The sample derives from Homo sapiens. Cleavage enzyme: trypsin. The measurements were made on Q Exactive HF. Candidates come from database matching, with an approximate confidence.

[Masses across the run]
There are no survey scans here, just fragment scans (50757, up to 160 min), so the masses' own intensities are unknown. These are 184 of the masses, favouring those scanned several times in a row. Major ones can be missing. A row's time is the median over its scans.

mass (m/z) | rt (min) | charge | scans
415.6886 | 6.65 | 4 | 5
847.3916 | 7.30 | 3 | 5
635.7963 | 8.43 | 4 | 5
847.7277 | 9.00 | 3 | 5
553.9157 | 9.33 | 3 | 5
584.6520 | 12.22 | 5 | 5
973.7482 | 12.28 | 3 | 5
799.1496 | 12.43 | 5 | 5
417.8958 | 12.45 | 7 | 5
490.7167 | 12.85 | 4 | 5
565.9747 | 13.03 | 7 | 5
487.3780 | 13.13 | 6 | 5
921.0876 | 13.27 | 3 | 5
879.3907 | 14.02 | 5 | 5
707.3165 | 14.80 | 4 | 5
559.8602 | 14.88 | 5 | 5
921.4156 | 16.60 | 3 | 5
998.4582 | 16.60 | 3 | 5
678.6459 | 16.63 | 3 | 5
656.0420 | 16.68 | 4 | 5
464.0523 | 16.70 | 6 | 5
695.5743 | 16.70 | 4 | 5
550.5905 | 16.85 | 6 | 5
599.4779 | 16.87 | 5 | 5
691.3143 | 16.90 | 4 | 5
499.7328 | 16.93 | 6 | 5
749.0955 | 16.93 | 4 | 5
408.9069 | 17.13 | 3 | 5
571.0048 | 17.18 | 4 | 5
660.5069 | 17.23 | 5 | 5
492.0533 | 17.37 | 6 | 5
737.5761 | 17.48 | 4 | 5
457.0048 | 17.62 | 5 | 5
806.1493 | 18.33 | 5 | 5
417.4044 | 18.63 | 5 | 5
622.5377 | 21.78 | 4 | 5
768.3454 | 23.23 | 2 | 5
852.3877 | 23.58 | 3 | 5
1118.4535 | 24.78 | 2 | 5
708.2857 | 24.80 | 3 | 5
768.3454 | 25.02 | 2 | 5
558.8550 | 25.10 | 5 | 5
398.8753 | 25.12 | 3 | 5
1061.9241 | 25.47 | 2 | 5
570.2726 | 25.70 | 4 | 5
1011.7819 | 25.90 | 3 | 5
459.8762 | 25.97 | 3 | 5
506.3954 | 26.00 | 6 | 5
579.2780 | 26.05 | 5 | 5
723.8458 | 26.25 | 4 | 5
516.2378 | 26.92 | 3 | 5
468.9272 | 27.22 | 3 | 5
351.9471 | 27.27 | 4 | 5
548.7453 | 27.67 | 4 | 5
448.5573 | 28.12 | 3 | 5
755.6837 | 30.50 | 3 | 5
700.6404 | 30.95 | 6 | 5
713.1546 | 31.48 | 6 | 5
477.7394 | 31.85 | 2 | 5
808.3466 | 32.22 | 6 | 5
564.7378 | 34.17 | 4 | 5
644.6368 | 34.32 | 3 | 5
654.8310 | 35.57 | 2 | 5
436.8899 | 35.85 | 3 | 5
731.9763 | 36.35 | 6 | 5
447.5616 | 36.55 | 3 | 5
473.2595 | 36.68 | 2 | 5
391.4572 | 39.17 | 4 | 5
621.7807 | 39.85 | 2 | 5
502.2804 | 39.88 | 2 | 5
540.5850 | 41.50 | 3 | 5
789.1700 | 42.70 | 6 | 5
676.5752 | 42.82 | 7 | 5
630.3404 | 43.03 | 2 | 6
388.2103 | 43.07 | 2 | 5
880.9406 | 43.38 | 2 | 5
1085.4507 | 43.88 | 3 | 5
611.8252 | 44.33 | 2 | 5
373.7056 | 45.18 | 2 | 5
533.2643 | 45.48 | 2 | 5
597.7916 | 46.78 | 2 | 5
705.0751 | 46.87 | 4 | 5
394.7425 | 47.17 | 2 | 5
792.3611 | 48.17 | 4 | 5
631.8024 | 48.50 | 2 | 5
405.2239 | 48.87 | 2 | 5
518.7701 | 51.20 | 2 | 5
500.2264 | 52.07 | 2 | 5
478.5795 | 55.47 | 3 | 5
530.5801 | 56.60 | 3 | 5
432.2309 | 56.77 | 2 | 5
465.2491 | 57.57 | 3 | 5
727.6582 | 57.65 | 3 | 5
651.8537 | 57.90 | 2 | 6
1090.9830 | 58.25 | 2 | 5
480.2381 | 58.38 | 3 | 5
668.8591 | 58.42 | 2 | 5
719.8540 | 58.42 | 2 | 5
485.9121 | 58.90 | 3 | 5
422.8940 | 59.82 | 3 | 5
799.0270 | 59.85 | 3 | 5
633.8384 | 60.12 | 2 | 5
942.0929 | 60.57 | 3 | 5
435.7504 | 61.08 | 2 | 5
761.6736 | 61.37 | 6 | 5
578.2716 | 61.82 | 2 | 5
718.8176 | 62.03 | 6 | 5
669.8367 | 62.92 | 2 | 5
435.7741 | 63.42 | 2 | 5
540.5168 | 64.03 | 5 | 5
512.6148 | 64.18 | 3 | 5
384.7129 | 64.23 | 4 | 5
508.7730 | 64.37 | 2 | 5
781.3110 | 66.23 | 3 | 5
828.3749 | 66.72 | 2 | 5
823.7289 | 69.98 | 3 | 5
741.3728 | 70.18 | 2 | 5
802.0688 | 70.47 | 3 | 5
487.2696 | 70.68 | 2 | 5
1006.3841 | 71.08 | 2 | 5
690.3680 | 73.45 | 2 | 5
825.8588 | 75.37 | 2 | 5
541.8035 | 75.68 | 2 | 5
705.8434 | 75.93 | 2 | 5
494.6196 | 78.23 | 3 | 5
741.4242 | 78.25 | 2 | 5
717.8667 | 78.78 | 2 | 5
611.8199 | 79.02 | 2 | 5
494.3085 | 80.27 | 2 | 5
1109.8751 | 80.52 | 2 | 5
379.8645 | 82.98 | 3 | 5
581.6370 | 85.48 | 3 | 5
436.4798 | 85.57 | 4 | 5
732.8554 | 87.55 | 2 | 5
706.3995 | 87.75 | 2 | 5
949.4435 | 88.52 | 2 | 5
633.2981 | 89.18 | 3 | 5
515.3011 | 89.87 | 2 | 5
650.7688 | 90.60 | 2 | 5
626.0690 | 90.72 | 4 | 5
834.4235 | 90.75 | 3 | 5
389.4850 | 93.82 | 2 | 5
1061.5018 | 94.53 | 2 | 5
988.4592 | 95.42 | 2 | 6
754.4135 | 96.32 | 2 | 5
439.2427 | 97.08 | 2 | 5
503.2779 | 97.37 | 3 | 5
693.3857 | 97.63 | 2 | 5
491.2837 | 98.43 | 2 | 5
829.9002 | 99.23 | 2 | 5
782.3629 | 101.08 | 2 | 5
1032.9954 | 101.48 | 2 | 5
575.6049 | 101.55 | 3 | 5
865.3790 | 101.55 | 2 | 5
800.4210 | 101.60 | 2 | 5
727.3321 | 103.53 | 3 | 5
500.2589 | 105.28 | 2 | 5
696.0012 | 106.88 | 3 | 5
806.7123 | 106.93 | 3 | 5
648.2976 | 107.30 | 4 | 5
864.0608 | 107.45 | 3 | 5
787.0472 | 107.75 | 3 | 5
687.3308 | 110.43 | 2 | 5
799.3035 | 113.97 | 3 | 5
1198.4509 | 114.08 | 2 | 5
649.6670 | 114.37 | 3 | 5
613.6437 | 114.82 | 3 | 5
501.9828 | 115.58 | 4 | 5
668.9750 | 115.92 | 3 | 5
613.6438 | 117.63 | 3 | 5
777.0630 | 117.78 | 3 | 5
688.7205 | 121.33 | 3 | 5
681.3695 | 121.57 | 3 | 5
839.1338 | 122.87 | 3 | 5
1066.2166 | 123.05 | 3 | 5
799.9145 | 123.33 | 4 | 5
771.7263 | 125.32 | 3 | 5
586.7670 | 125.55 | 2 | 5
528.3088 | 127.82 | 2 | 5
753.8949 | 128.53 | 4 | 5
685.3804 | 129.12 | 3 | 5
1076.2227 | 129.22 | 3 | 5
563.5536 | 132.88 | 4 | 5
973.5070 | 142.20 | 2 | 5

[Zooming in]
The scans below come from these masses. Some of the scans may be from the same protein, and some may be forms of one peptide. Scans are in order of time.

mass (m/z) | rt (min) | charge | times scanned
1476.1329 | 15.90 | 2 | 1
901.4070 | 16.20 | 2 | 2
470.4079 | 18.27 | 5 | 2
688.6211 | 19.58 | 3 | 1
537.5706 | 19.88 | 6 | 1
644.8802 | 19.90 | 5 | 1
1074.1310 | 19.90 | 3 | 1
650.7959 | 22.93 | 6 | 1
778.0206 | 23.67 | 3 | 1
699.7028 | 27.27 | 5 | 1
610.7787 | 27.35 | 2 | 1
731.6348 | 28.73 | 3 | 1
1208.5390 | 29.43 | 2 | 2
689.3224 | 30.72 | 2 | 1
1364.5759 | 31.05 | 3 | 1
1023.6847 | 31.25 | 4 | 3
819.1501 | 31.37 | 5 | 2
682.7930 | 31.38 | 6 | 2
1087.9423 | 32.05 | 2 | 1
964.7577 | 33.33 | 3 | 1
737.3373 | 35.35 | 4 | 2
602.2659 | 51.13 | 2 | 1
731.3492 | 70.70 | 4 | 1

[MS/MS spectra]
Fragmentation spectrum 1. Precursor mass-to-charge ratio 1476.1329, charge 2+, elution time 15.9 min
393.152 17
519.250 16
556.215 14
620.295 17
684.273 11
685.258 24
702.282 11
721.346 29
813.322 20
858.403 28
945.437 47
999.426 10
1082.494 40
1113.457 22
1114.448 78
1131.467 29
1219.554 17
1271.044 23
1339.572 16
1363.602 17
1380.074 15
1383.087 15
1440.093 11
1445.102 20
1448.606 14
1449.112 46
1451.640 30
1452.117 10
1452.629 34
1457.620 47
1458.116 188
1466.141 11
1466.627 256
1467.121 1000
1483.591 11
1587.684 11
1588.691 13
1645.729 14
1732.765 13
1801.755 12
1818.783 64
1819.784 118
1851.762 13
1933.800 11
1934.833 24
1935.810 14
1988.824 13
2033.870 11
Assigned peaks:
b4-17: 393.152
y4: 519.250
b5-17: 556.215
y5: 620.295
b6-18: 684.273
b6-17: 685.258
b6: 702.282
y6: 721.346
y7: 858.403
y8: 945.437
y9: 1082.494
b10-18: 1113.457
b10-17: 1114.448
b10: 1131.467
y10: 1219.554
y12: 1363.602
y14: 1587.684
y14 13C: 1588.691
y17-17: 1801.755
y17: 1818.783
y17 13C: 1819.784
y18: 1933.800
Likeliest peptide: QGSHYEQSVDSSGHSGSHHSHTTSQER as its M+2 isotope (probable)
Protein: Filaggrin (FLG, P20930)

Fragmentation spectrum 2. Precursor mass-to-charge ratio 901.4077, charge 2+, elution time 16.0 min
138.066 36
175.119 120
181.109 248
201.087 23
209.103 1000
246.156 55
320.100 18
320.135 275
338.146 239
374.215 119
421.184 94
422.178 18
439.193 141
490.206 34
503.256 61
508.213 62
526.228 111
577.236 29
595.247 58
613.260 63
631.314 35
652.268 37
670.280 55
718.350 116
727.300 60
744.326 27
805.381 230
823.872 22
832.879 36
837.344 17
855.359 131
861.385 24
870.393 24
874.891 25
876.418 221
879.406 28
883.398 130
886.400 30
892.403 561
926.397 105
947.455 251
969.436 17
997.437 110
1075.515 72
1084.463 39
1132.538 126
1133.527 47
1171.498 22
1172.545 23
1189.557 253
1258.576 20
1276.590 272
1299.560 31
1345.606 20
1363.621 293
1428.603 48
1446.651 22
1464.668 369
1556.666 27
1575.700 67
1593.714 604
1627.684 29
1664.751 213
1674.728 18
Assigned peaks:
y1: 175.119
a2: 181.109
internal AE: 201.087
b2: 209.103
y2: 246.156
b3-18: 320.135
b3: 338.146
y3: 374.215
b4-18: 421.184
b4: 439.193
y4: 503.256
b5-18: 508.213
b5: 526.228
b6-18: 595.247
b6: 613.260
y5: 631.314
b7-18: 652.268
b7: 670.280
y6: 718.350
b8: 727.300
y7: 805.381
y17-18^2: 823.872
y17^2: 832.879
b9-18: 837.344
b9: 855.359
y8: 876.418
precursor-18^2: 892.403
b10: 926.397
y9: 947.455
a11: 969.436
b11: 997.437
y10: 1075.515
b12: 1084.463
y11: 1132.538
b13: 1171.498
y12: 1189.557
y13-18: 1258.576
y13: 1276.590
b14: 1299.560
y14-18: 1345.606
y14: 1363.621
b15: 1428.603
y15-18: 1446.651
y15: 1464.668
b16: 1556.666
y16-18: 1575.700
y16: 1593.714
b17: 1627.684
y17: 1664.751
Likeliest peptide: HAETSSGGQAASSQEQAR (confident)
Protein: Filaggrin (FLG, P20930)

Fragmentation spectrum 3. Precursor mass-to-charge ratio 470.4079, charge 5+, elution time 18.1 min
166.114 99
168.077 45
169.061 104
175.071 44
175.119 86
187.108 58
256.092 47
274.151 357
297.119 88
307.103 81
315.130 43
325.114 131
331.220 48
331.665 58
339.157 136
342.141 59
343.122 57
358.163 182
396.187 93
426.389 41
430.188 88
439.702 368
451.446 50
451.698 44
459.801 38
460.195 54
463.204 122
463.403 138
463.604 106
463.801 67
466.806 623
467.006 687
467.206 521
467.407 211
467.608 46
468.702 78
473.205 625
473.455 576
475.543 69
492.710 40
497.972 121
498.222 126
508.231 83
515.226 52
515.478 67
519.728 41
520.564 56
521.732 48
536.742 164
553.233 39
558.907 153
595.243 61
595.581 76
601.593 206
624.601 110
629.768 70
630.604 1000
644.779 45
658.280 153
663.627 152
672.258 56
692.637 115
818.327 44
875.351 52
Assigned peaks:
y2^2: 166.114
b2-18: 168.077
b2-17: 169.061
internal SS: 175.071
y1: 175.119
internal SV: 187.108
b3-17: 256.092
y4^2: 274.151
y2: 331.220
y5^2: 331.665
y8^3: 339.157
b4-18: 342.141
b4-17: 343.122
y9^3: 358.163
y6^2: 396.187
y11^3: 430.188
y7^2: 439.702
precursor-18^5: 466.806
precursor-17^5: 467.006
precursor-17^5 13C: 467.206
precursor-17^5 13C2: 467.407
precursor-17^5 13C3: 467.608
y8^2: 508.231
y13^3: 520.564
b10-18^2: 521.732
y9^2: 536.742
y14^3: 558.907
y15^3: 601.593
b12-18^2: 629.768
y16^3: 630.604
y11^2: 644.779
b13-18^2: 658.280
y17^3: 663.627
y18^3: 692.637
Likeliest peptide: QGSSVSQDRDSEGHSEDSERR (confident)
Protein: Filaggrin (FLG, P20930)

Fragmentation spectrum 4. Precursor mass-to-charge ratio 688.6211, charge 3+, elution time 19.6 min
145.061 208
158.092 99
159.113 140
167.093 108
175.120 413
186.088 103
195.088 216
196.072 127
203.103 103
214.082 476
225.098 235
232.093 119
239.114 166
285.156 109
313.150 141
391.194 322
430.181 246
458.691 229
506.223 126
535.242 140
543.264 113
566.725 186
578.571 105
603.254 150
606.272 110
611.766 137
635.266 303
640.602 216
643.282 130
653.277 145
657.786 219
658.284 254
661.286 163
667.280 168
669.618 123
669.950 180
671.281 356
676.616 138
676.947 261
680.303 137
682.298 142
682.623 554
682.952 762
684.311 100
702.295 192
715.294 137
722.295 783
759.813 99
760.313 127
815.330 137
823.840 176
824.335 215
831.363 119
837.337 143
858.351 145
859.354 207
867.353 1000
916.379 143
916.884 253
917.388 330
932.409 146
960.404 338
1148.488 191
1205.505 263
Assigned peaks:
b2: 145.061
y1-17: 158.092
internal GH-28: 167.093
y1: 175.120
internal GH: 195.088
b3-18: 214.082
internal HS: 225.098
b3: 232.093
b4-18: 313.150
y3: 391.194
y7^2: 430.181
y8^2: 458.691
y4: 506.223
y10^2: 566.725
b12^2: 603.254
y5: 635.266
y17^3: 640.602
b7: 661.286
y18^3: 669.618
y18^3 13C: 669.950
precursor-18^3: 682.623
precursor-17^3: 682.952
y12^2: 702.295
b14^2: 715.294
y6: 722.295
y13^2: 759.813
y13^2 13C: 760.313
y14-17^2: 815.330
y14^2: 823.840
y14^2 13C: 824.335
b16^2: 837.337
y15-18^2: 858.351
y7: 859.354
y15^2: 867.353
y8: 916.379
y16^2: 916.884
y16^2 13C: 917.388
b9: 932.409
y17^2: 960.404
b11: 1148.488
b12: 1205.505
Likeliest peptide: GSSVSQDRDSEGHSEDSER (confident)
Protein: Filaggrin (FLG, P20930)

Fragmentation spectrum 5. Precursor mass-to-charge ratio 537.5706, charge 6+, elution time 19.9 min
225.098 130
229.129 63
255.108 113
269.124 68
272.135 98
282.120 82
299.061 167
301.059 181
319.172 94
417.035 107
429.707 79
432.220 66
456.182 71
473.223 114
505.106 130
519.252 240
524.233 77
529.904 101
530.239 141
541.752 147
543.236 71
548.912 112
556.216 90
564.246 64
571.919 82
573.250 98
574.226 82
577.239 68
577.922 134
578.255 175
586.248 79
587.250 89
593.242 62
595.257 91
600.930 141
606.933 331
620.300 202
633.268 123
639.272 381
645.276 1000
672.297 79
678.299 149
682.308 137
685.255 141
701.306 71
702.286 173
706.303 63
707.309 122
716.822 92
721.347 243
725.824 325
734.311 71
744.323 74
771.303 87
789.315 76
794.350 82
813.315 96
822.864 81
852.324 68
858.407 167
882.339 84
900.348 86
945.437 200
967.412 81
Assigned peaks:
internal SH: 225.098
b3-17: 255.108
b3: 272.135
internal GSH: 282.120
y7^2: 429.707
y3: 432.220
y8^2: 473.223
y4: 519.252
y14^3: 529.904
y14^3 13C: 530.239
y9^2: 541.752
y15^3: 548.912
y16^3: 577.922
y16^3 13C: 578.255
y17^3: 606.933
y5: 620.300
y18^3: 645.276
y19^3: 678.299
y12^2: 682.308
y20^3: 707.309
y13-18^2: 716.822
y6: 721.347
y13^2: 725.824
y14^2: 794.350
y15^2: 822.864
y7: 858.407
y8: 945.437
y18^2: 967.412
Likeliest peptide: GGR(cit)QGSHYEQSVDSSGHSGSHHSHTTSQER (possible) or GGRQGSHYEQSVDSSGHSGSHHSHTTSQER as its M+1 isotope (possible)
Protein: Filaggrin (FLG, P20930)

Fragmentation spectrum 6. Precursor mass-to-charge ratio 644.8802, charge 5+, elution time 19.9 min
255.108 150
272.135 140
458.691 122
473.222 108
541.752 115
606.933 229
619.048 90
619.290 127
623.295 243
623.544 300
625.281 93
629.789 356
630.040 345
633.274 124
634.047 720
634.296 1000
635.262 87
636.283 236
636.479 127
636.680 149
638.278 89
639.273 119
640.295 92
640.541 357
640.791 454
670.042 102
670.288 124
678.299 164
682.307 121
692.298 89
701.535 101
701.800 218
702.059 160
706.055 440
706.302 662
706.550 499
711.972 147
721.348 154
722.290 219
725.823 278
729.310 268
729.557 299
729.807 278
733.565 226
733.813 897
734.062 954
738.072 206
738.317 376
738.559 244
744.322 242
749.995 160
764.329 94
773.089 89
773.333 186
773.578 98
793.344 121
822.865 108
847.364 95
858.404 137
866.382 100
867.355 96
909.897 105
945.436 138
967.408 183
Assigned peaks:
b3-17: 255.108
b3: 272.135
y8^2: 473.222
y9^2: 541.752
y17^3: 606.933
y19^3: 678.299
y12^2: 682.307
b13^2: 701.800
y6: 721.348
y13^2: 725.823
y21^3: 749.995
y15^2: 822.865
y23^3: 847.364
y7: 858.404
y16^2: 866.382
y17^2: 909.897
y8: 945.436
y18^2: 967.408
Likeliest peptide: GGR(cit)QGSHYEQSVDSSGHSGSHHSHTTSQER (probable)
Protein: Filaggrin (FLG, P20930)

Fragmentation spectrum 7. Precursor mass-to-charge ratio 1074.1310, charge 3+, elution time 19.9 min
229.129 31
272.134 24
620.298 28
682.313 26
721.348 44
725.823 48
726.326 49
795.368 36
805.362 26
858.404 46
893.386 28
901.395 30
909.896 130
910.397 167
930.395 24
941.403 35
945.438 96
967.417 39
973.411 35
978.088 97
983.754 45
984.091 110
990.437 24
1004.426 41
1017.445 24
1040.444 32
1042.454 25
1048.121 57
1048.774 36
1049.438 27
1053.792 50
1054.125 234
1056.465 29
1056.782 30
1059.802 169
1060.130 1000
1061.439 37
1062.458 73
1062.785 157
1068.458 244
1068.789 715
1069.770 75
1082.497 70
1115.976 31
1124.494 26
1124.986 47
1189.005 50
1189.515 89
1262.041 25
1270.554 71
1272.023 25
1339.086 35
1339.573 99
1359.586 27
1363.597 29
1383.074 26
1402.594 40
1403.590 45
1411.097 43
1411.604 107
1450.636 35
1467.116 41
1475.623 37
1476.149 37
The same neutral mass as scan 6, at another charge and at about the same time. The peaks in common include scan 6's b3, y6, y7, y8, y12^2, y13^2, y17^2 and y18^2.
Assigned peaks:
b3: 272.134
y5: 620.298
y12^2: 682.313
y6: 721.348
y13^2: 725.823
y13^2 13C: 726.326
y7: 858.404
y17^2: 909.896
y17^2 13C: 910.397
y8: 945.438
y18^2: 967.417
b9: 973.411
y27^3: 983.754
y27^3 13C: 984.091
b21-17^2: 1061.439
precursor-17^3: 1068.458
precursor-17^3 13C: 1068.789
y9: 1082.497
y21-17^2: 1115.976
y21^2: 1124.494
y21^2 13C: 1124.986
y22^2: 1189.005
y22^2 13C: 1189.515
y23-17^2: 1262.041
y23^2: 1270.554
y12: 1363.597
b13: 1402.594
b13 13C: 1403.590
y26^2: 1411.097
y26^2 13C: 1411.604
y13: 1450.636
Likeliest peptide: GGR(cit)QGSHYEQSVDSSGHSGSHHSHTTSQER (probable)
Protein: Filaggrin (FLG, P20930)

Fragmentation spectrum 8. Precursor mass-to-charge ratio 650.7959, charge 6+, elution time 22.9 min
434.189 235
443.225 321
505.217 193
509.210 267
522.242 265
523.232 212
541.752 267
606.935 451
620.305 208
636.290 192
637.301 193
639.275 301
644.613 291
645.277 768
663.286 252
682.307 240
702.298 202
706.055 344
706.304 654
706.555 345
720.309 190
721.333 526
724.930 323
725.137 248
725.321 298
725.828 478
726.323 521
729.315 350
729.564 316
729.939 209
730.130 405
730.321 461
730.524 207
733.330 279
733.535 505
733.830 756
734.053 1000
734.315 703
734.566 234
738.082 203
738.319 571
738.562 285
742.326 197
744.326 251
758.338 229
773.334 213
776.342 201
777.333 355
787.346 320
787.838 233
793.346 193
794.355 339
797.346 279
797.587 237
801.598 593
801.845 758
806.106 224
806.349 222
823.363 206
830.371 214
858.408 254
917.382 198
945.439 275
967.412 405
Assigned peaks:
b6-18: 505.217
b6: 523.232
y9^2: 541.752
y17^3: 606.935
y5: 620.305
y18^3: 645.277
y12^2: 682.307
y13^2: 725.828
y13^2 13C: 726.323
b9-17: 776.342
y14^2: 794.355
y7: 858.408
y8: 945.439
y18^2: 967.412
Likeliest peptide: GHPGSSRGGRQGSHYEQSVDSSGHSGSHHSHTTSQER as its M+2 isotope (probable)
Protein: Filaggrin (FLG, P20930)

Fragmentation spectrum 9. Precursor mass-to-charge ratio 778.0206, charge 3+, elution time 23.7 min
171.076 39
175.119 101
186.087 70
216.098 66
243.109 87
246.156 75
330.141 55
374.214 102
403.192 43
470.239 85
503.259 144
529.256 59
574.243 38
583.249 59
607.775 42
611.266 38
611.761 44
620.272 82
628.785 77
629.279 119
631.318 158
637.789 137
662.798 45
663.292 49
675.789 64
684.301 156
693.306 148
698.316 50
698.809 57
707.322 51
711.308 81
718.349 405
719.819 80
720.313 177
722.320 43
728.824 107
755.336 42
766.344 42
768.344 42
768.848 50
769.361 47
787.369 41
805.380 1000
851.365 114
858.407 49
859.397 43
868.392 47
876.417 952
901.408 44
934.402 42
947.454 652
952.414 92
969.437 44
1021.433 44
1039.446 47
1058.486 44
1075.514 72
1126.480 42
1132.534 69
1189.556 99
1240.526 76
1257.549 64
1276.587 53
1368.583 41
Against scan 2, the neutral mass is about 530.24 Da heavier. Shared peaks include that scan's y6, y7, y8, y9, y10, y11, y12 and y13. Moved by the same mass: scan 2's b3 to 868.392 (b8 here), b4 to 969.437 (b9 here), b8 to 1257.549 (b13 here).
Assigned peaks:
y1: 175.119
internal GQ: 186.087
b2: 216.098
internal GGQ: 243.109
y2: 246.156
internal SGGQ: 330.141
y3: 374.214
y7^2: 403.192
y4: 503.259
y10-18^2: 529.256
b13-18^2: 620.272
b13^2: 629.279
y5: 631.318
b14-18^2: 684.301
b14^2: 693.306
y6: 718.349
b15-18^2: 719.819
b15-17^2: 720.313
b7-17: 722.320
b15^2: 728.824
b16-18^2: 755.336
y7-18: 787.369
y7: 805.380
y8-18: 858.407
y8-17: 859.397
b8: 868.392
y8: 876.417
y18^2: 901.408
y9: 947.454
b9-17: 952.414
b9: 969.437
b10-17: 1039.446
y10-17: 1058.486
y10: 1075.514
b11-17: 1126.480
y11: 1132.534
y12: 1189.556
b13-17: 1240.526
b13: 1257.549
y13: 1276.587
b14-17: 1368.583
Likeliest peptide: QSGTR(cit)HAETSSGGQAASSQEQAR (confident)
Protein: Filaggrin (FLG, P20930)

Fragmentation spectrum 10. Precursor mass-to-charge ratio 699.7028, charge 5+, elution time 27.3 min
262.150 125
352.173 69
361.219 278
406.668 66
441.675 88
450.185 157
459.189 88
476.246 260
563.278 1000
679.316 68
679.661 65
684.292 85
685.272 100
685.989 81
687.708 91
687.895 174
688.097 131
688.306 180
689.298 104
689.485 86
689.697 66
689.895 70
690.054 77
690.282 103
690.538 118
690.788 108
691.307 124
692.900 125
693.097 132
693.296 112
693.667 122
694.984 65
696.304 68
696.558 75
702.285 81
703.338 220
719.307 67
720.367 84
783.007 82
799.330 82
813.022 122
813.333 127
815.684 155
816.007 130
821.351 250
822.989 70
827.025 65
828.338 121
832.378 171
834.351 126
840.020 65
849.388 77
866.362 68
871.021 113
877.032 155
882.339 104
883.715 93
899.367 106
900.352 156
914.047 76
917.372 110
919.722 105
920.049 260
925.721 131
Assigned peaks:
y2: 262.150
y3: 361.219
b7-18^2: 406.668
b8-18^2: 450.185
b8^2: 459.189
y4: 476.246
y5: 563.278
precursor-17^5: 696.304
b6: 702.285
b16-18^2: 813.333
y23^3: 827.025
b24^3: 840.020
b8-18: 899.367
b8-17: 900.352
b8: 917.372
Likeliest peptide: QGSHYEQSVDSSGHSGSHHSHTTSQ(deam)ERSDVSR (possible) or QGSHYEQSVDSSGHSGSHHSHTTSQERSDVSR as its M+1 isotope (unlikely)
Protein: Filaggrin (FLG, P20930)

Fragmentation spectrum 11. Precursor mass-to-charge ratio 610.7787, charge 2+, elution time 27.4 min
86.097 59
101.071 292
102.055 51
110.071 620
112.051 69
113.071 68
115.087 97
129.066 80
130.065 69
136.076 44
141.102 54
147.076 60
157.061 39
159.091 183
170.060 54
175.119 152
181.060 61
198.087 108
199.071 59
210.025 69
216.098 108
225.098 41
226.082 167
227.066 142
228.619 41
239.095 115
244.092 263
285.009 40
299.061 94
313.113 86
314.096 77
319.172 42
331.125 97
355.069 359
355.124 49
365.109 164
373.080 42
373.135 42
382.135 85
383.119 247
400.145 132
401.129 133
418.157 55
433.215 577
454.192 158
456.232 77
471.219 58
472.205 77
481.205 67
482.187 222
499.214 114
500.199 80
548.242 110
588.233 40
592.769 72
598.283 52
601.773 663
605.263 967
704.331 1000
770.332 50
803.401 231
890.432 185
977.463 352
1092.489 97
Assigned peaks:
a1: 101.071
y1: 175.119
a2: 216.098
b2-18: 226.082
b2-17: 227.066
b2: 244.092
b3-18: 313.113
b3-17: 314.096
b3: 331.125
b4-18: 400.145
b4-17: 401.129
b4: 418.157
y4: 433.215
b5-18: 499.214
b5-17: 500.199
y5: 548.242
y6-17: 588.233
b6-18: 598.283
precursor-18^2: 601.773
y6: 605.263
y7: 704.331
b8-18: 770.332
y8: 803.401
y9: 890.432
y10: 977.463
y11: 1092.489
Likeliest peptide: QDSSVVGDSGNR (confident)
Protein: Filaggrin (FLG, P20930)

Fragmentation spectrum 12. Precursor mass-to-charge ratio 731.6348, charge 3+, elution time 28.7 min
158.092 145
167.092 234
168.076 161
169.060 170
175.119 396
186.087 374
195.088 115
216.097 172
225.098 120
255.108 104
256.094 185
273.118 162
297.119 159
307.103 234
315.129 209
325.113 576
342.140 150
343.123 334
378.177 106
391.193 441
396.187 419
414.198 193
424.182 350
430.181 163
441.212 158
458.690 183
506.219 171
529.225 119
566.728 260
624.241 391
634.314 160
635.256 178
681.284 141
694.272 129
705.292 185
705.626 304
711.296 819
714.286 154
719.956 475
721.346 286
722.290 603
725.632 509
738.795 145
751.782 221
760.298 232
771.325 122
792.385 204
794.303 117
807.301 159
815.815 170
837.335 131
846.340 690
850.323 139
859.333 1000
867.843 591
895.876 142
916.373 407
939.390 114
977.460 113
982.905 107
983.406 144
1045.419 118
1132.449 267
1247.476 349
Against scan 4, this peptide measures about 129.04 Da heavier. Recurring here: that scan's y3, y4, y5, y6, y7^2, y8, y8^2 and y10^2.
Assigned peaks:
a2: 158.092
internal GH-28: 167.092
b2-18: 168.076
b2-17: 169.060
y1: 175.119
b2: 186.087
internal GH: 195.088
internal SQ: 216.097
internal HS: 225.098
b3-18: 255.108
b3-17: 256.094
b3: 273.118
b4-18: 342.140
b4-17: 343.123
y3: 391.193
y7^2: 430.181
b5-18: 441.212
y8^2: 458.690
y4: 506.219
b6-17: 529.225
y10^2: 566.728
y11^2: 624.241
y5: 635.256
y12-17^2: 694.272
y6: 722.290
precursor-18^3: 725.632
y13-17^2: 751.782
y13^2: 760.298
b8-18: 771.325
y14-17^2: 815.815
y15-17^2: 859.333
y15^2: 867.843
y8: 916.373
y9: 1045.419
y10: 1132.449
y11: 1247.476
Likeliest peptide: QGSSVSQDR(cit)DSEGHSEDSER (probable)
Protein: Filaggrin (FLG, P20930)

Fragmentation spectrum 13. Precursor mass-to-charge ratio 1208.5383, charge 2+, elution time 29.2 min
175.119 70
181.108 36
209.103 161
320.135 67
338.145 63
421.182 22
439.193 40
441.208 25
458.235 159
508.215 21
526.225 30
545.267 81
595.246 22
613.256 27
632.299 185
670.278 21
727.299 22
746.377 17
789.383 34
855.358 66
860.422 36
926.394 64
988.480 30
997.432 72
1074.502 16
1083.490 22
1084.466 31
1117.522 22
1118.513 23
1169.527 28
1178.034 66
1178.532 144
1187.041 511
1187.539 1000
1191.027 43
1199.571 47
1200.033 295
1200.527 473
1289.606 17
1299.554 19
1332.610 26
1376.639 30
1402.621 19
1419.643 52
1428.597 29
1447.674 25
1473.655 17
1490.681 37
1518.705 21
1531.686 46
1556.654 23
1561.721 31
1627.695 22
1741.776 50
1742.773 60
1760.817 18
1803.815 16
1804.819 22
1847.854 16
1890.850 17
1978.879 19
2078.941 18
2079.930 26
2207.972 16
Compared with scan 2, this peptide measures about 614.26 Da heavier. The peaks in common include that scan's b10, b11, b12, b14, b15, b16, b17 and y1. Shifted by that mass: that scan's y2 to 860.422 (y8 here), y3 to 988.480 (y9 here), y4 to 1117.522 (y10 here), y6 to 1332.610 (y12 here), y7 to 1419.643 (y13 here).
Assigned peaks:
y1: 175.119
a2: 181.108
b2: 209.103
b3-18: 320.135
b3: 338.145
b4-18: 421.182
b4: 439.193
y4-17: 441.208
y4: 458.235
b5-18: 508.215
b5: 526.225
y5: 545.267
b6-18: 595.246
b6: 613.256
y6: 632.299
b7: 670.278
b8: 727.299
y7: 789.383
b9: 855.358
y8: 860.422
b10: 926.394
y9: 988.480
b11: 997.432
b12: 1084.466
y10: 1117.522
precursor-17^2: 1200.033
precursor-17^2 13C: 1200.527
b14: 1299.554
y12: 1332.610
y13-17: 1402.621
y13: 1419.643
b15: 1428.597
y14-17: 1473.655
y14: 1490.681
b16: 1556.654
y15: 1561.721
b17: 1627.695
y18: 1803.815
y18 13C: 1804.819
y19: 1890.850
y21: 2078.941
y21 13C: 2079.930
y22: 2207.972
Likeliest peptide: HAETSSGGQAASSQEQAR(cit)SSPGER (probable)
Protein: Filaggrin (FLG, P20930)

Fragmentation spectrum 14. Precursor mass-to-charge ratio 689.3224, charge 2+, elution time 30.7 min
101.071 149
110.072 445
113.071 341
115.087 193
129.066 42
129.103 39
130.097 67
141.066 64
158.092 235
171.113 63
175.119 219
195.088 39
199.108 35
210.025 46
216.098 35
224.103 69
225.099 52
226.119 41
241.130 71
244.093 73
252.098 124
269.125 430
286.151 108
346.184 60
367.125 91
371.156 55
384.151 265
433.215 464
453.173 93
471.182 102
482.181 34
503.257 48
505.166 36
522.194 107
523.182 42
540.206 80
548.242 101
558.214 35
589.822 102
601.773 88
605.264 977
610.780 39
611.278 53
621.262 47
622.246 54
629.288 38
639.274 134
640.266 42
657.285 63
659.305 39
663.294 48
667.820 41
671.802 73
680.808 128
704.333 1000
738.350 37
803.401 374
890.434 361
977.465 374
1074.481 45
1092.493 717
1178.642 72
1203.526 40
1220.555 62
Compared with scan 11, the neutral mass is about 157.09 Da heavier. Shared peaks include that scan's y4, y5, y6, y7, y8, y9, y10 and y11.
Assigned peaks:
imm(Q): 101.071
a1: 130.097
y1-17: 158.092
y1: 175.119
internal QD-28: 216.098
internal QD: 244.093
b2-17: 269.125
b2: 286.151
y3: 346.184
b3-17: 384.151
y4: 433.215
b4-17: 471.182
y5: 548.242
b5-17: 558.214
y12-18^2: 601.773
y6: 605.264
y12^2: 610.780
y12^2 13C: 611.278
b6-17: 657.285
precursor-17^2: 680.808
y7: 704.333
y8: 803.401
y9: 890.434
y10: 977.465
y11-18: 1074.481
y11: 1092.493
b12: 1203.526
y12: 1220.555
Likeliest peptide: R(cit)QDSSVVGDSGNR (probable)
Protein: Filaggrin (FLG, P20930)

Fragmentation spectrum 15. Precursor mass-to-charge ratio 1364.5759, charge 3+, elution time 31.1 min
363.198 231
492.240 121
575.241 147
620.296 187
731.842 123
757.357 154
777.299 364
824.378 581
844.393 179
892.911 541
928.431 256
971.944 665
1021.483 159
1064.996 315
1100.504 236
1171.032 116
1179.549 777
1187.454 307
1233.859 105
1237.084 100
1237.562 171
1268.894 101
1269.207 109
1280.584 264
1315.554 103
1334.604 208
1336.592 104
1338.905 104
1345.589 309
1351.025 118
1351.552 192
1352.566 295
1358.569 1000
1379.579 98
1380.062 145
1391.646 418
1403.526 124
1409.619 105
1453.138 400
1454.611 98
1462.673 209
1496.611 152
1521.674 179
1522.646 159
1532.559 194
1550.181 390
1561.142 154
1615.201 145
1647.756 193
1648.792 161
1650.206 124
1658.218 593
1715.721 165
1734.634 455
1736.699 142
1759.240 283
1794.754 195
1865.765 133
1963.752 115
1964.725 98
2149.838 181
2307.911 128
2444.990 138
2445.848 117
Assigned peaks:
y3: 363.198
y4: 492.240
b7: 575.241
y5: 620.296
y13^2: 731.842
y6: 757.357
b9: 777.299
y15^2: 824.378
y7: 844.393
y16^2: 892.911
y17^2: 928.431
y18^2: 971.944
y19^2: 1021.483
y20^2: 1064.996
y9: 1100.504
y22-17^2: 1171.032
y22^2: 1179.549
b13: 1187.454
y10: 1237.562
y24^2: 1280.584
y11: 1334.604
y25-17^2: 1336.592
b28^2: 1351.025
precursor-18^3: 1358.569
y12: 1391.646
b15: 1403.526
y26^2: 1409.619
y27^2: 1453.138
y13: 1462.673
b31^2: 1496.611
y28^2: 1521.674
b16: 1532.559
y29^2: 1550.181
y15: 1647.756
y31^2: 1658.218
y32^2: 1715.721
b18: 1734.634
b35^2: 1736.699
y33^2: 1759.240
y34^2: 1794.754
b20: 1963.752
b22: 2149.838
b24: 2307.911
b25: 2444.990
Likeliest peptide: GSSGSQASDSEGHSEESDTQSVSAHGQAGPHQQSHQESTR (confident)
Protein: Filaggrin (FLG, P20930)

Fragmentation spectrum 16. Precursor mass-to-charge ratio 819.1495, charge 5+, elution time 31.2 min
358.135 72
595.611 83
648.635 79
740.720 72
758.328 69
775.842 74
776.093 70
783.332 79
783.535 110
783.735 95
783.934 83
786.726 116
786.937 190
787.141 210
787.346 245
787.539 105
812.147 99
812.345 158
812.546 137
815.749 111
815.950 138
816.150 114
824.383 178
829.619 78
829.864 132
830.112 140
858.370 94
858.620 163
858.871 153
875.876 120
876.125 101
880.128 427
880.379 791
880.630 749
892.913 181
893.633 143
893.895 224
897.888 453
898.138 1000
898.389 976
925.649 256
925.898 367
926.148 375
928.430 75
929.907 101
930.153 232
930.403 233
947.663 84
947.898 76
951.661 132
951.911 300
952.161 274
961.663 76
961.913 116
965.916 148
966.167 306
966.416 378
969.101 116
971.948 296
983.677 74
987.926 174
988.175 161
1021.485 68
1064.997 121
The same neutral mass as scan 15, at another charge and at about the same time. Recurring here: scan 15's y15^2, y16^2, y17^2, y18^2, y19^2 and y20^2.
Assigned peaks:
b5-18: 358.135
y16^3: 595.611
precursor-17^5: 815.749
precursor-17^5 13C: 815.950
precursor-17^5 13C2: 816.150
y15^2: 824.383
y16^2: 892.913
y17^2: 928.430
y27^3: 969.101
y18^2: 971.948
y19^2: 1021.485
y20^2: 1064.997
Likeliest peptide: GSSGSQASDSEGHSEESDTQSVSAHGQAGPHQQSHQESTR (possible)
Protein: Filaggrin (FLG, P20930), if the peptide is right

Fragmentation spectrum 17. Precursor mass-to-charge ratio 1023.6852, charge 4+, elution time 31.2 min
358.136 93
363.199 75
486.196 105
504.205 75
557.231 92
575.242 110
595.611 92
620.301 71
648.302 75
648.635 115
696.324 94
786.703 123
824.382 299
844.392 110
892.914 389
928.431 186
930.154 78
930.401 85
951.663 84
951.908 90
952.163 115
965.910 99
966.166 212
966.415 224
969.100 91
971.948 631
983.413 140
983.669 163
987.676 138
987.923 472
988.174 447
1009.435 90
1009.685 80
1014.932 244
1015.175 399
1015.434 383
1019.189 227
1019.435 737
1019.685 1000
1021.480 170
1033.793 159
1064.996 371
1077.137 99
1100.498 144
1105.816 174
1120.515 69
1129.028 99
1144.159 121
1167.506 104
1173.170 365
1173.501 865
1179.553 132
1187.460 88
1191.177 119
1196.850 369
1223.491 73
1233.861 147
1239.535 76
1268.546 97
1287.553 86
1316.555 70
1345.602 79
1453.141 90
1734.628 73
The same neutral mass as scan 15, in a different charge state and at about the same time. Shared peaks include that scan's y15^2, y16^2, y17^2, y18^2, y19^2, y20^2, y22^2 and y27^2.
Assigned peaks:
b5-18: 358.136
y3: 363.199
b6-18: 486.196
b6: 504.205
b7-18: 557.231
b7: 575.242
y16^3: 595.611
y5: 620.301
y18^3: 648.302
y18^3 13C: 648.635
y12^2: 696.324
y22^3: 786.703
y15^2: 824.382
y7: 844.392
y16^2: 892.914
y17^2: 928.431
y37^4: 965.910
y37^4 13C: 966.166
y37^4 13C2: 966.415
y27^3: 969.100
y18^2: 971.948
y38^4: 987.676
y38^4 13C: 987.923
y38^4 13C2: 988.174
y39^4: 1009.435
y39^4 13C: 1009.685
precursor-18^4: 1019.189
precursor-17^4: 1019.435
precursor-17^4 13C: 1019.685
y19^2: 1021.480
y29^3: 1033.793
y20^2: 1064.996
y9: 1100.498
y31^3: 1105.816
y21-17^2: 1120.515
y21^2: 1129.028
y32^3: 1144.159
y33^3: 1173.170
y33^3 13C: 1173.501
y22^2: 1179.553
b13: 1187.460
y34^3: 1196.850
y35^3: 1239.535
y36^3: 1268.546
y37^3: 1287.553
y38^3: 1316.555
y27^2: 1453.141
b18: 1734.628
Likeliest peptide: GSSGSQASDSEGHSEESDTQSVSAHGQAGPHQQSHQESTR (confident)
Protein: Filaggrin (FLG, P20930)

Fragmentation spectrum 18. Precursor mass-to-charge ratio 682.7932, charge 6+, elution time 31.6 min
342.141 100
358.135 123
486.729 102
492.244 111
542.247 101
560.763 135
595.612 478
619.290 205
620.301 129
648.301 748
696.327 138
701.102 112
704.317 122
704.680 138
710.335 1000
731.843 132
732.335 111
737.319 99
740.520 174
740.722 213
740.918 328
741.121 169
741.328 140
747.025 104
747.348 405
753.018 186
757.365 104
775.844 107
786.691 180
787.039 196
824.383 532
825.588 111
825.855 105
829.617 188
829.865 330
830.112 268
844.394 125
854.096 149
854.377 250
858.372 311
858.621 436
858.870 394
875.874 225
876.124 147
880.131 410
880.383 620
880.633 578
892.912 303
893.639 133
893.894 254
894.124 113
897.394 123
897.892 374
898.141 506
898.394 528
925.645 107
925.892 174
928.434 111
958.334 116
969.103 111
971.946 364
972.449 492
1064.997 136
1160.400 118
The same neutral mass as scan 17, in a different charge state and at about the same time. Recurring here: that scan's y15^2, y16^2, y16^3, y17^2, y18^2, y18^3, y20^2 and y27^3.
Assigned peaks:
b5-18: 358.135
y8^2: 486.729
y4: 492.244
y9-17^2: 542.247
y16^3: 595.612
y10^2: 619.290
y5: 620.301
y18^3: 648.301
y12^2: 696.327
y20^3: 710.335
y13^2: 731.843
y21^3: 753.018
y6: 757.365
y15^2: 824.383
y7: 844.394
y16^2: 892.912
y17^2: 928.434
y27^3: 969.103
y18^2: 971.946
y8: 972.449
y20^2: 1064.997
Likeliest peptide: GSSGSQASDSEGHSEESDTQSVSAHGQAGPHQQSHQESTR (probable)
Protein: Filaggrin (FLG, P20930)

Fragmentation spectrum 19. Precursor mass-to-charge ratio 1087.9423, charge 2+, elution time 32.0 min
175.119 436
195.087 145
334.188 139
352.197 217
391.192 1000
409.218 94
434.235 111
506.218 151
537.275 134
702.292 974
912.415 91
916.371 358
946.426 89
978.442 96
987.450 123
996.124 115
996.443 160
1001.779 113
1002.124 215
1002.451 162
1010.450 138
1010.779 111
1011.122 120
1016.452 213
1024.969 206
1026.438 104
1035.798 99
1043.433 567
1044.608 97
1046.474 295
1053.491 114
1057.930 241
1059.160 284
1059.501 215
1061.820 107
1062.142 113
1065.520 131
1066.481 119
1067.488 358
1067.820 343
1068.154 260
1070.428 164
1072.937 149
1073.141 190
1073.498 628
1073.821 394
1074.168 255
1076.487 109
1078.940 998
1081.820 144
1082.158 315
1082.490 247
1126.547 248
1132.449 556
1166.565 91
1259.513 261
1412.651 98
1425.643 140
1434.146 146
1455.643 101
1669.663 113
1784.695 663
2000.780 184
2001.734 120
Compared with scan 12, the neutral mass is about 18.01 Da lighter. Shared peaks include scan 12's y1, y3, y4, y8 and y10.
Assigned peaks:
y1: 175.119
internal GH: 195.087
y3: 391.192
y4: 506.218
y12^2: 702.292
y8: 916.371
b10: 1043.433
precursor-18^2: 1078.940
y10: 1132.449
b12: 1259.513
b16: 1669.663
b17: 1784.695
b19: 2000.780
Likeliest peptide: (pyro)-QGSSVSQDRDSEGHSEDSER (probable)
Protein: Filaggrin (FLG, P20930)

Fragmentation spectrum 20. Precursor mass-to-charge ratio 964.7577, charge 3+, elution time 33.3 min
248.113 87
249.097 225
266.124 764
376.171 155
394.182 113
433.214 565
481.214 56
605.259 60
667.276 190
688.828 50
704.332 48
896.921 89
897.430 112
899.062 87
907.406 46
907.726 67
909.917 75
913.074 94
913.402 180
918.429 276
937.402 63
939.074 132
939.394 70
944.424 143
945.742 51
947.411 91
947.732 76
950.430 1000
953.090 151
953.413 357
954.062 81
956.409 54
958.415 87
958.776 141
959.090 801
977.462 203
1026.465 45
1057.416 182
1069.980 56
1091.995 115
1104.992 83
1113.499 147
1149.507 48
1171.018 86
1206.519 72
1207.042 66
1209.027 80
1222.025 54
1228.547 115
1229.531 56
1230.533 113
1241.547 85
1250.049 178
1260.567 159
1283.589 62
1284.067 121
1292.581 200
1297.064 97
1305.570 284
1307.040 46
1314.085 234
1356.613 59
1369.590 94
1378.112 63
Compared with scan 14, the neutral mass is about 1514.62 Da heavier. Recurring here: that scan's y4, y6, y7 and y10.
Assigned peaks:
b2-18: 248.113
b2-17: 249.097
b2: 266.124
b3-18: 376.171
b3: 394.182
y4: 433.214
b4: 481.214
y6: 605.259
b6: 667.276
y13^2: 688.828
y7: 704.332
y18-17^2: 909.917
y18^2: 918.429
b18^2: 958.415
precursor-17^3: 959.090
y10: 977.462
y20^2: 1026.465
b10: 1057.416
y21^2: 1069.980
y22-17^2: 1104.992
y22^2: 1113.499
y23^2: 1171.018
y24^2: 1206.519
b24-17^2: 1222.025
b24^2: 1230.533
y25-17^2: 1241.547
y25^2: 1250.049
y26-17^2: 1305.570
y26^2: 1314.085
y27-17^2: 1369.590
y27^2: 1378.112
Likeliest peptide: HQQSADSSTDSGTGR(cit)RQDSSVVGDSGNR (likely) or HQQSADSSTDSGTGRR(cit)QDSSVVGDSGNR (unlikely)
Protein: Filaggrin (FLG, P20930)

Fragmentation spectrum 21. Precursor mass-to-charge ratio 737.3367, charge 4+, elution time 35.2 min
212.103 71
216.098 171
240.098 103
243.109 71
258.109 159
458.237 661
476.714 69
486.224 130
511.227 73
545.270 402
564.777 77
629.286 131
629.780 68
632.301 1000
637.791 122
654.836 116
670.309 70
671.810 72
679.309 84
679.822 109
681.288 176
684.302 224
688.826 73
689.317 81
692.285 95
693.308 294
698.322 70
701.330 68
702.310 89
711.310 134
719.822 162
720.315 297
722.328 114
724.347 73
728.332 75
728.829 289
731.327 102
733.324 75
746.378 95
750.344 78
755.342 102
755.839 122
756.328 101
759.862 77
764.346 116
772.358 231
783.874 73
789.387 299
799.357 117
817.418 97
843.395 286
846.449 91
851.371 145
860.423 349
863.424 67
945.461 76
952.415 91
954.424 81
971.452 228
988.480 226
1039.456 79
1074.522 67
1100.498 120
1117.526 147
Assigned peaks:
internal SQ: 216.098
internal QE-18: 240.098
internal GGQ: 243.109
internal QE: 258.109
y4: 458.237
b9-17^2: 476.714
b15^3: 486.224
y5: 545.270
b13^2: 629.286
y6: 632.301
b14-18^2: 684.302
b14^2: 693.308
y13-17^2: 701.330
b15-18^2: 719.822
b15-17^2: 720.315
b7-17: 722.328
b15^2: 728.829
b16-18^2: 755.342
b16-17^2: 755.839
b16^2: 764.346
y15-17^2: 772.358
b17-17^2: 799.357
b18^2: 851.371
b9-17: 952.415
b10-17: 1039.456
Likeliest peptide: Q(deam)SGTRHAETSSGGQAASSQEQARSSPGER as its M+1 isotope (possible) or QSGTRHAETSSGGQ(deam)AASSQEQARSSPGER as its M+1 isotope (unlikely) or QSGTRHAETSSGGQAASSQEQ(deam)ARSSPGER as its M+1 isotope (unlikely)
Protein: Filaggrin (FLG, P20930)

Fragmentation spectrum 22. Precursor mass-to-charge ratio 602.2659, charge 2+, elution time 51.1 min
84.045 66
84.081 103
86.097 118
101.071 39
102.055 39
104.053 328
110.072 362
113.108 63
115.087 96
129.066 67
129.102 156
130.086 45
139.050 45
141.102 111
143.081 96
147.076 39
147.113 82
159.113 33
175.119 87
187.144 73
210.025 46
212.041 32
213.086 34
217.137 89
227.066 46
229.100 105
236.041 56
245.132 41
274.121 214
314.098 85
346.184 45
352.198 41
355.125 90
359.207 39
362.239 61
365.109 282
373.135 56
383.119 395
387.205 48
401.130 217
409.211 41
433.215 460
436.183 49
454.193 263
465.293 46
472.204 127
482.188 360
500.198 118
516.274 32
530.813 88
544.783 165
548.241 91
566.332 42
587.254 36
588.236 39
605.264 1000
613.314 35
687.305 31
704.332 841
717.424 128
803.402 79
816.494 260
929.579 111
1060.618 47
Compared with scan 11, the neutral mass is about 17.03 Da lighter. The peaks in common include scan 11's y1, y4, y5, y6, y7 and y8. Moved by the same mass: that scan's b2 to 227.066, b3 to 314.098, b4 to 401.130.
Assigned peaks:
a1: 84.045
imm(Q): 101.071
y1: 175.119
b2: 227.066
b3: 314.098
y3: 346.184
a4: 373.135
b4-18: 383.119
b4: 401.130
y4: 433.215
a5: 472.204
b5-18: 482.188
b5: 500.198
y5: 548.241
y6-18: 587.254
y6-17: 588.236
y6: 605.264
y7-17: 687.305
y7: 704.332
y8: 803.402
Likeliest peptide: (pyro)-QDSSVVGDSGNR (confident)
Protein: Filaggrin (FLG, P20930)

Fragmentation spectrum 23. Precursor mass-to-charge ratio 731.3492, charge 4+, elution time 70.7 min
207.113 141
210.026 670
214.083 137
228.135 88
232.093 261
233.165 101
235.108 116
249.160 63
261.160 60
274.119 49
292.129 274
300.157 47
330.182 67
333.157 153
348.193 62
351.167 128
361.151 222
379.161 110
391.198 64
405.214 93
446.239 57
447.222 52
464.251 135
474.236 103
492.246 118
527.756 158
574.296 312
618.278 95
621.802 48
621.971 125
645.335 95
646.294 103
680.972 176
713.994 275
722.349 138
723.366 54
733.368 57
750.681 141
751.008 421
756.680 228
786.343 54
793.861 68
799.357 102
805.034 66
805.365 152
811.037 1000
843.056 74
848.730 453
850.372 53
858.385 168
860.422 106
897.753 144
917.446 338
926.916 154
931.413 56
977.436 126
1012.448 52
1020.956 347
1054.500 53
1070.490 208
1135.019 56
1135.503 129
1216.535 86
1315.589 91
Assigned peaks:
b3-18: 214.083
b3: 232.093
a4: 351.167
b4-18: 361.151
b4: 379.161
a5: 464.251
b5-18: 474.236
b5: 492.246
y6: 574.296
Likeliest peptide: SGSFLYQVSTHEQSESAHGRTGPSTGGR as its M+2 isotope (possible)
Protein: Filaggrin (FLG, P20930), if the peptide is right

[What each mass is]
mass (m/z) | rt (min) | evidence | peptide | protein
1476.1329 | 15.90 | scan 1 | QGSHYEQSVDSSGHSGSHHSHTTSQER as its M+2 isotope | FLG
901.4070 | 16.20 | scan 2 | HAETSSGGQAASSQEQAR | FLG
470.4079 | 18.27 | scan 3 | QGSSVSQDRDSEGHSEDSERR | FLG
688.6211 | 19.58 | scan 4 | GSSVSQDRDSEGHSEDSER | FLG
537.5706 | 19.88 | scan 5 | GGR(cit)QGSHYEQSVDSSGHSGSHHSHTTSQER (uncertain) | FLG
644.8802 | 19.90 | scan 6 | GGR(cit)QGSHYEQSVDSSGHSGSHHSHTTSQER | FLG
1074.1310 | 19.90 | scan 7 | GGR(cit)QGSHYEQSVDSSGHSGSHHSHTTSQER | FLG
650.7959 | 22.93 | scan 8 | GHPGSSRGGRQGSHYEQSVDSSGHSGSHHSHTTSQER as its M+2 isotope | FLG
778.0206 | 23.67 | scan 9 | QSGTR(cit)HAETSSGGQAASSQEQAR | FLG
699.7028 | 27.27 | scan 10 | QGSHYEQSVDSSGHSGSHHSHTTSQ(deam)ERSDVSR (uncertain) | FLG
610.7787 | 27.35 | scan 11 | QDSSVVGDSGNR | FLG
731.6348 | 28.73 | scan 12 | QGSSVSQDR(cit)DSEGHSEDSER | FLG
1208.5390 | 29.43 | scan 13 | HAETSSGGQAASSQEQAR(cit)SSPGER | FLG
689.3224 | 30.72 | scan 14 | R(cit)QDSSVVGDSGNR | FLG
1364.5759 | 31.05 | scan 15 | GSSGSQASDSEGHSEESDTQSVSAHGQAGPHQQSHQESTR | FLG
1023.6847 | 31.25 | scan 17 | GSSGSQASDSEGHSEESDTQSVSAHGQAGPHQQSHQESTR | FLG
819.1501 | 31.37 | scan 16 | GSSGSQASDSEGHSEESDTQSVSAHGQAGPHQQSHQESTR (uncertain) | FLG, if the peptide is right
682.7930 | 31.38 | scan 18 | GSSGSQASDSEGHSEESDTQSVSAHGQAGPHQQSHQESTR | FLG
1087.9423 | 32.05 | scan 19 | (pyro)-QGSSVSQDRDSEGHSEDSER | FLG
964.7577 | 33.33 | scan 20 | HQQSADSSTDSGTGR(cit)RQDSSVVGDSGNR (site uncertain) | FLG
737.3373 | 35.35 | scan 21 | Q(deam)SGTRHAETSSGGQAASSQEQARSSPGER as its M+1 isotope (uncertain) | FLG
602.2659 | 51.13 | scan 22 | (pyro)-QDSSVVGDSGNR | FLG
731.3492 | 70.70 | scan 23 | SGSFLYQVSTHEQSESAHGRTGPSTGGR as its M+2 isotope (uncertain) | FLG, if the peptide is right

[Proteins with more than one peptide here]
- Scans 1, 2, 3, 4, 5, 6, 7, 8, 9, 10, 11, 12, 13, 14, 15, 17, 18, 19, 20, 21 and 22: 15 peptides of Filaggrin (FLG, P20930). These scans cover residues 1590-1610, 1652-1680, 1685-1752 and 1815-1856 of its 4061 residues. Scans 16 and 23 may belong here too.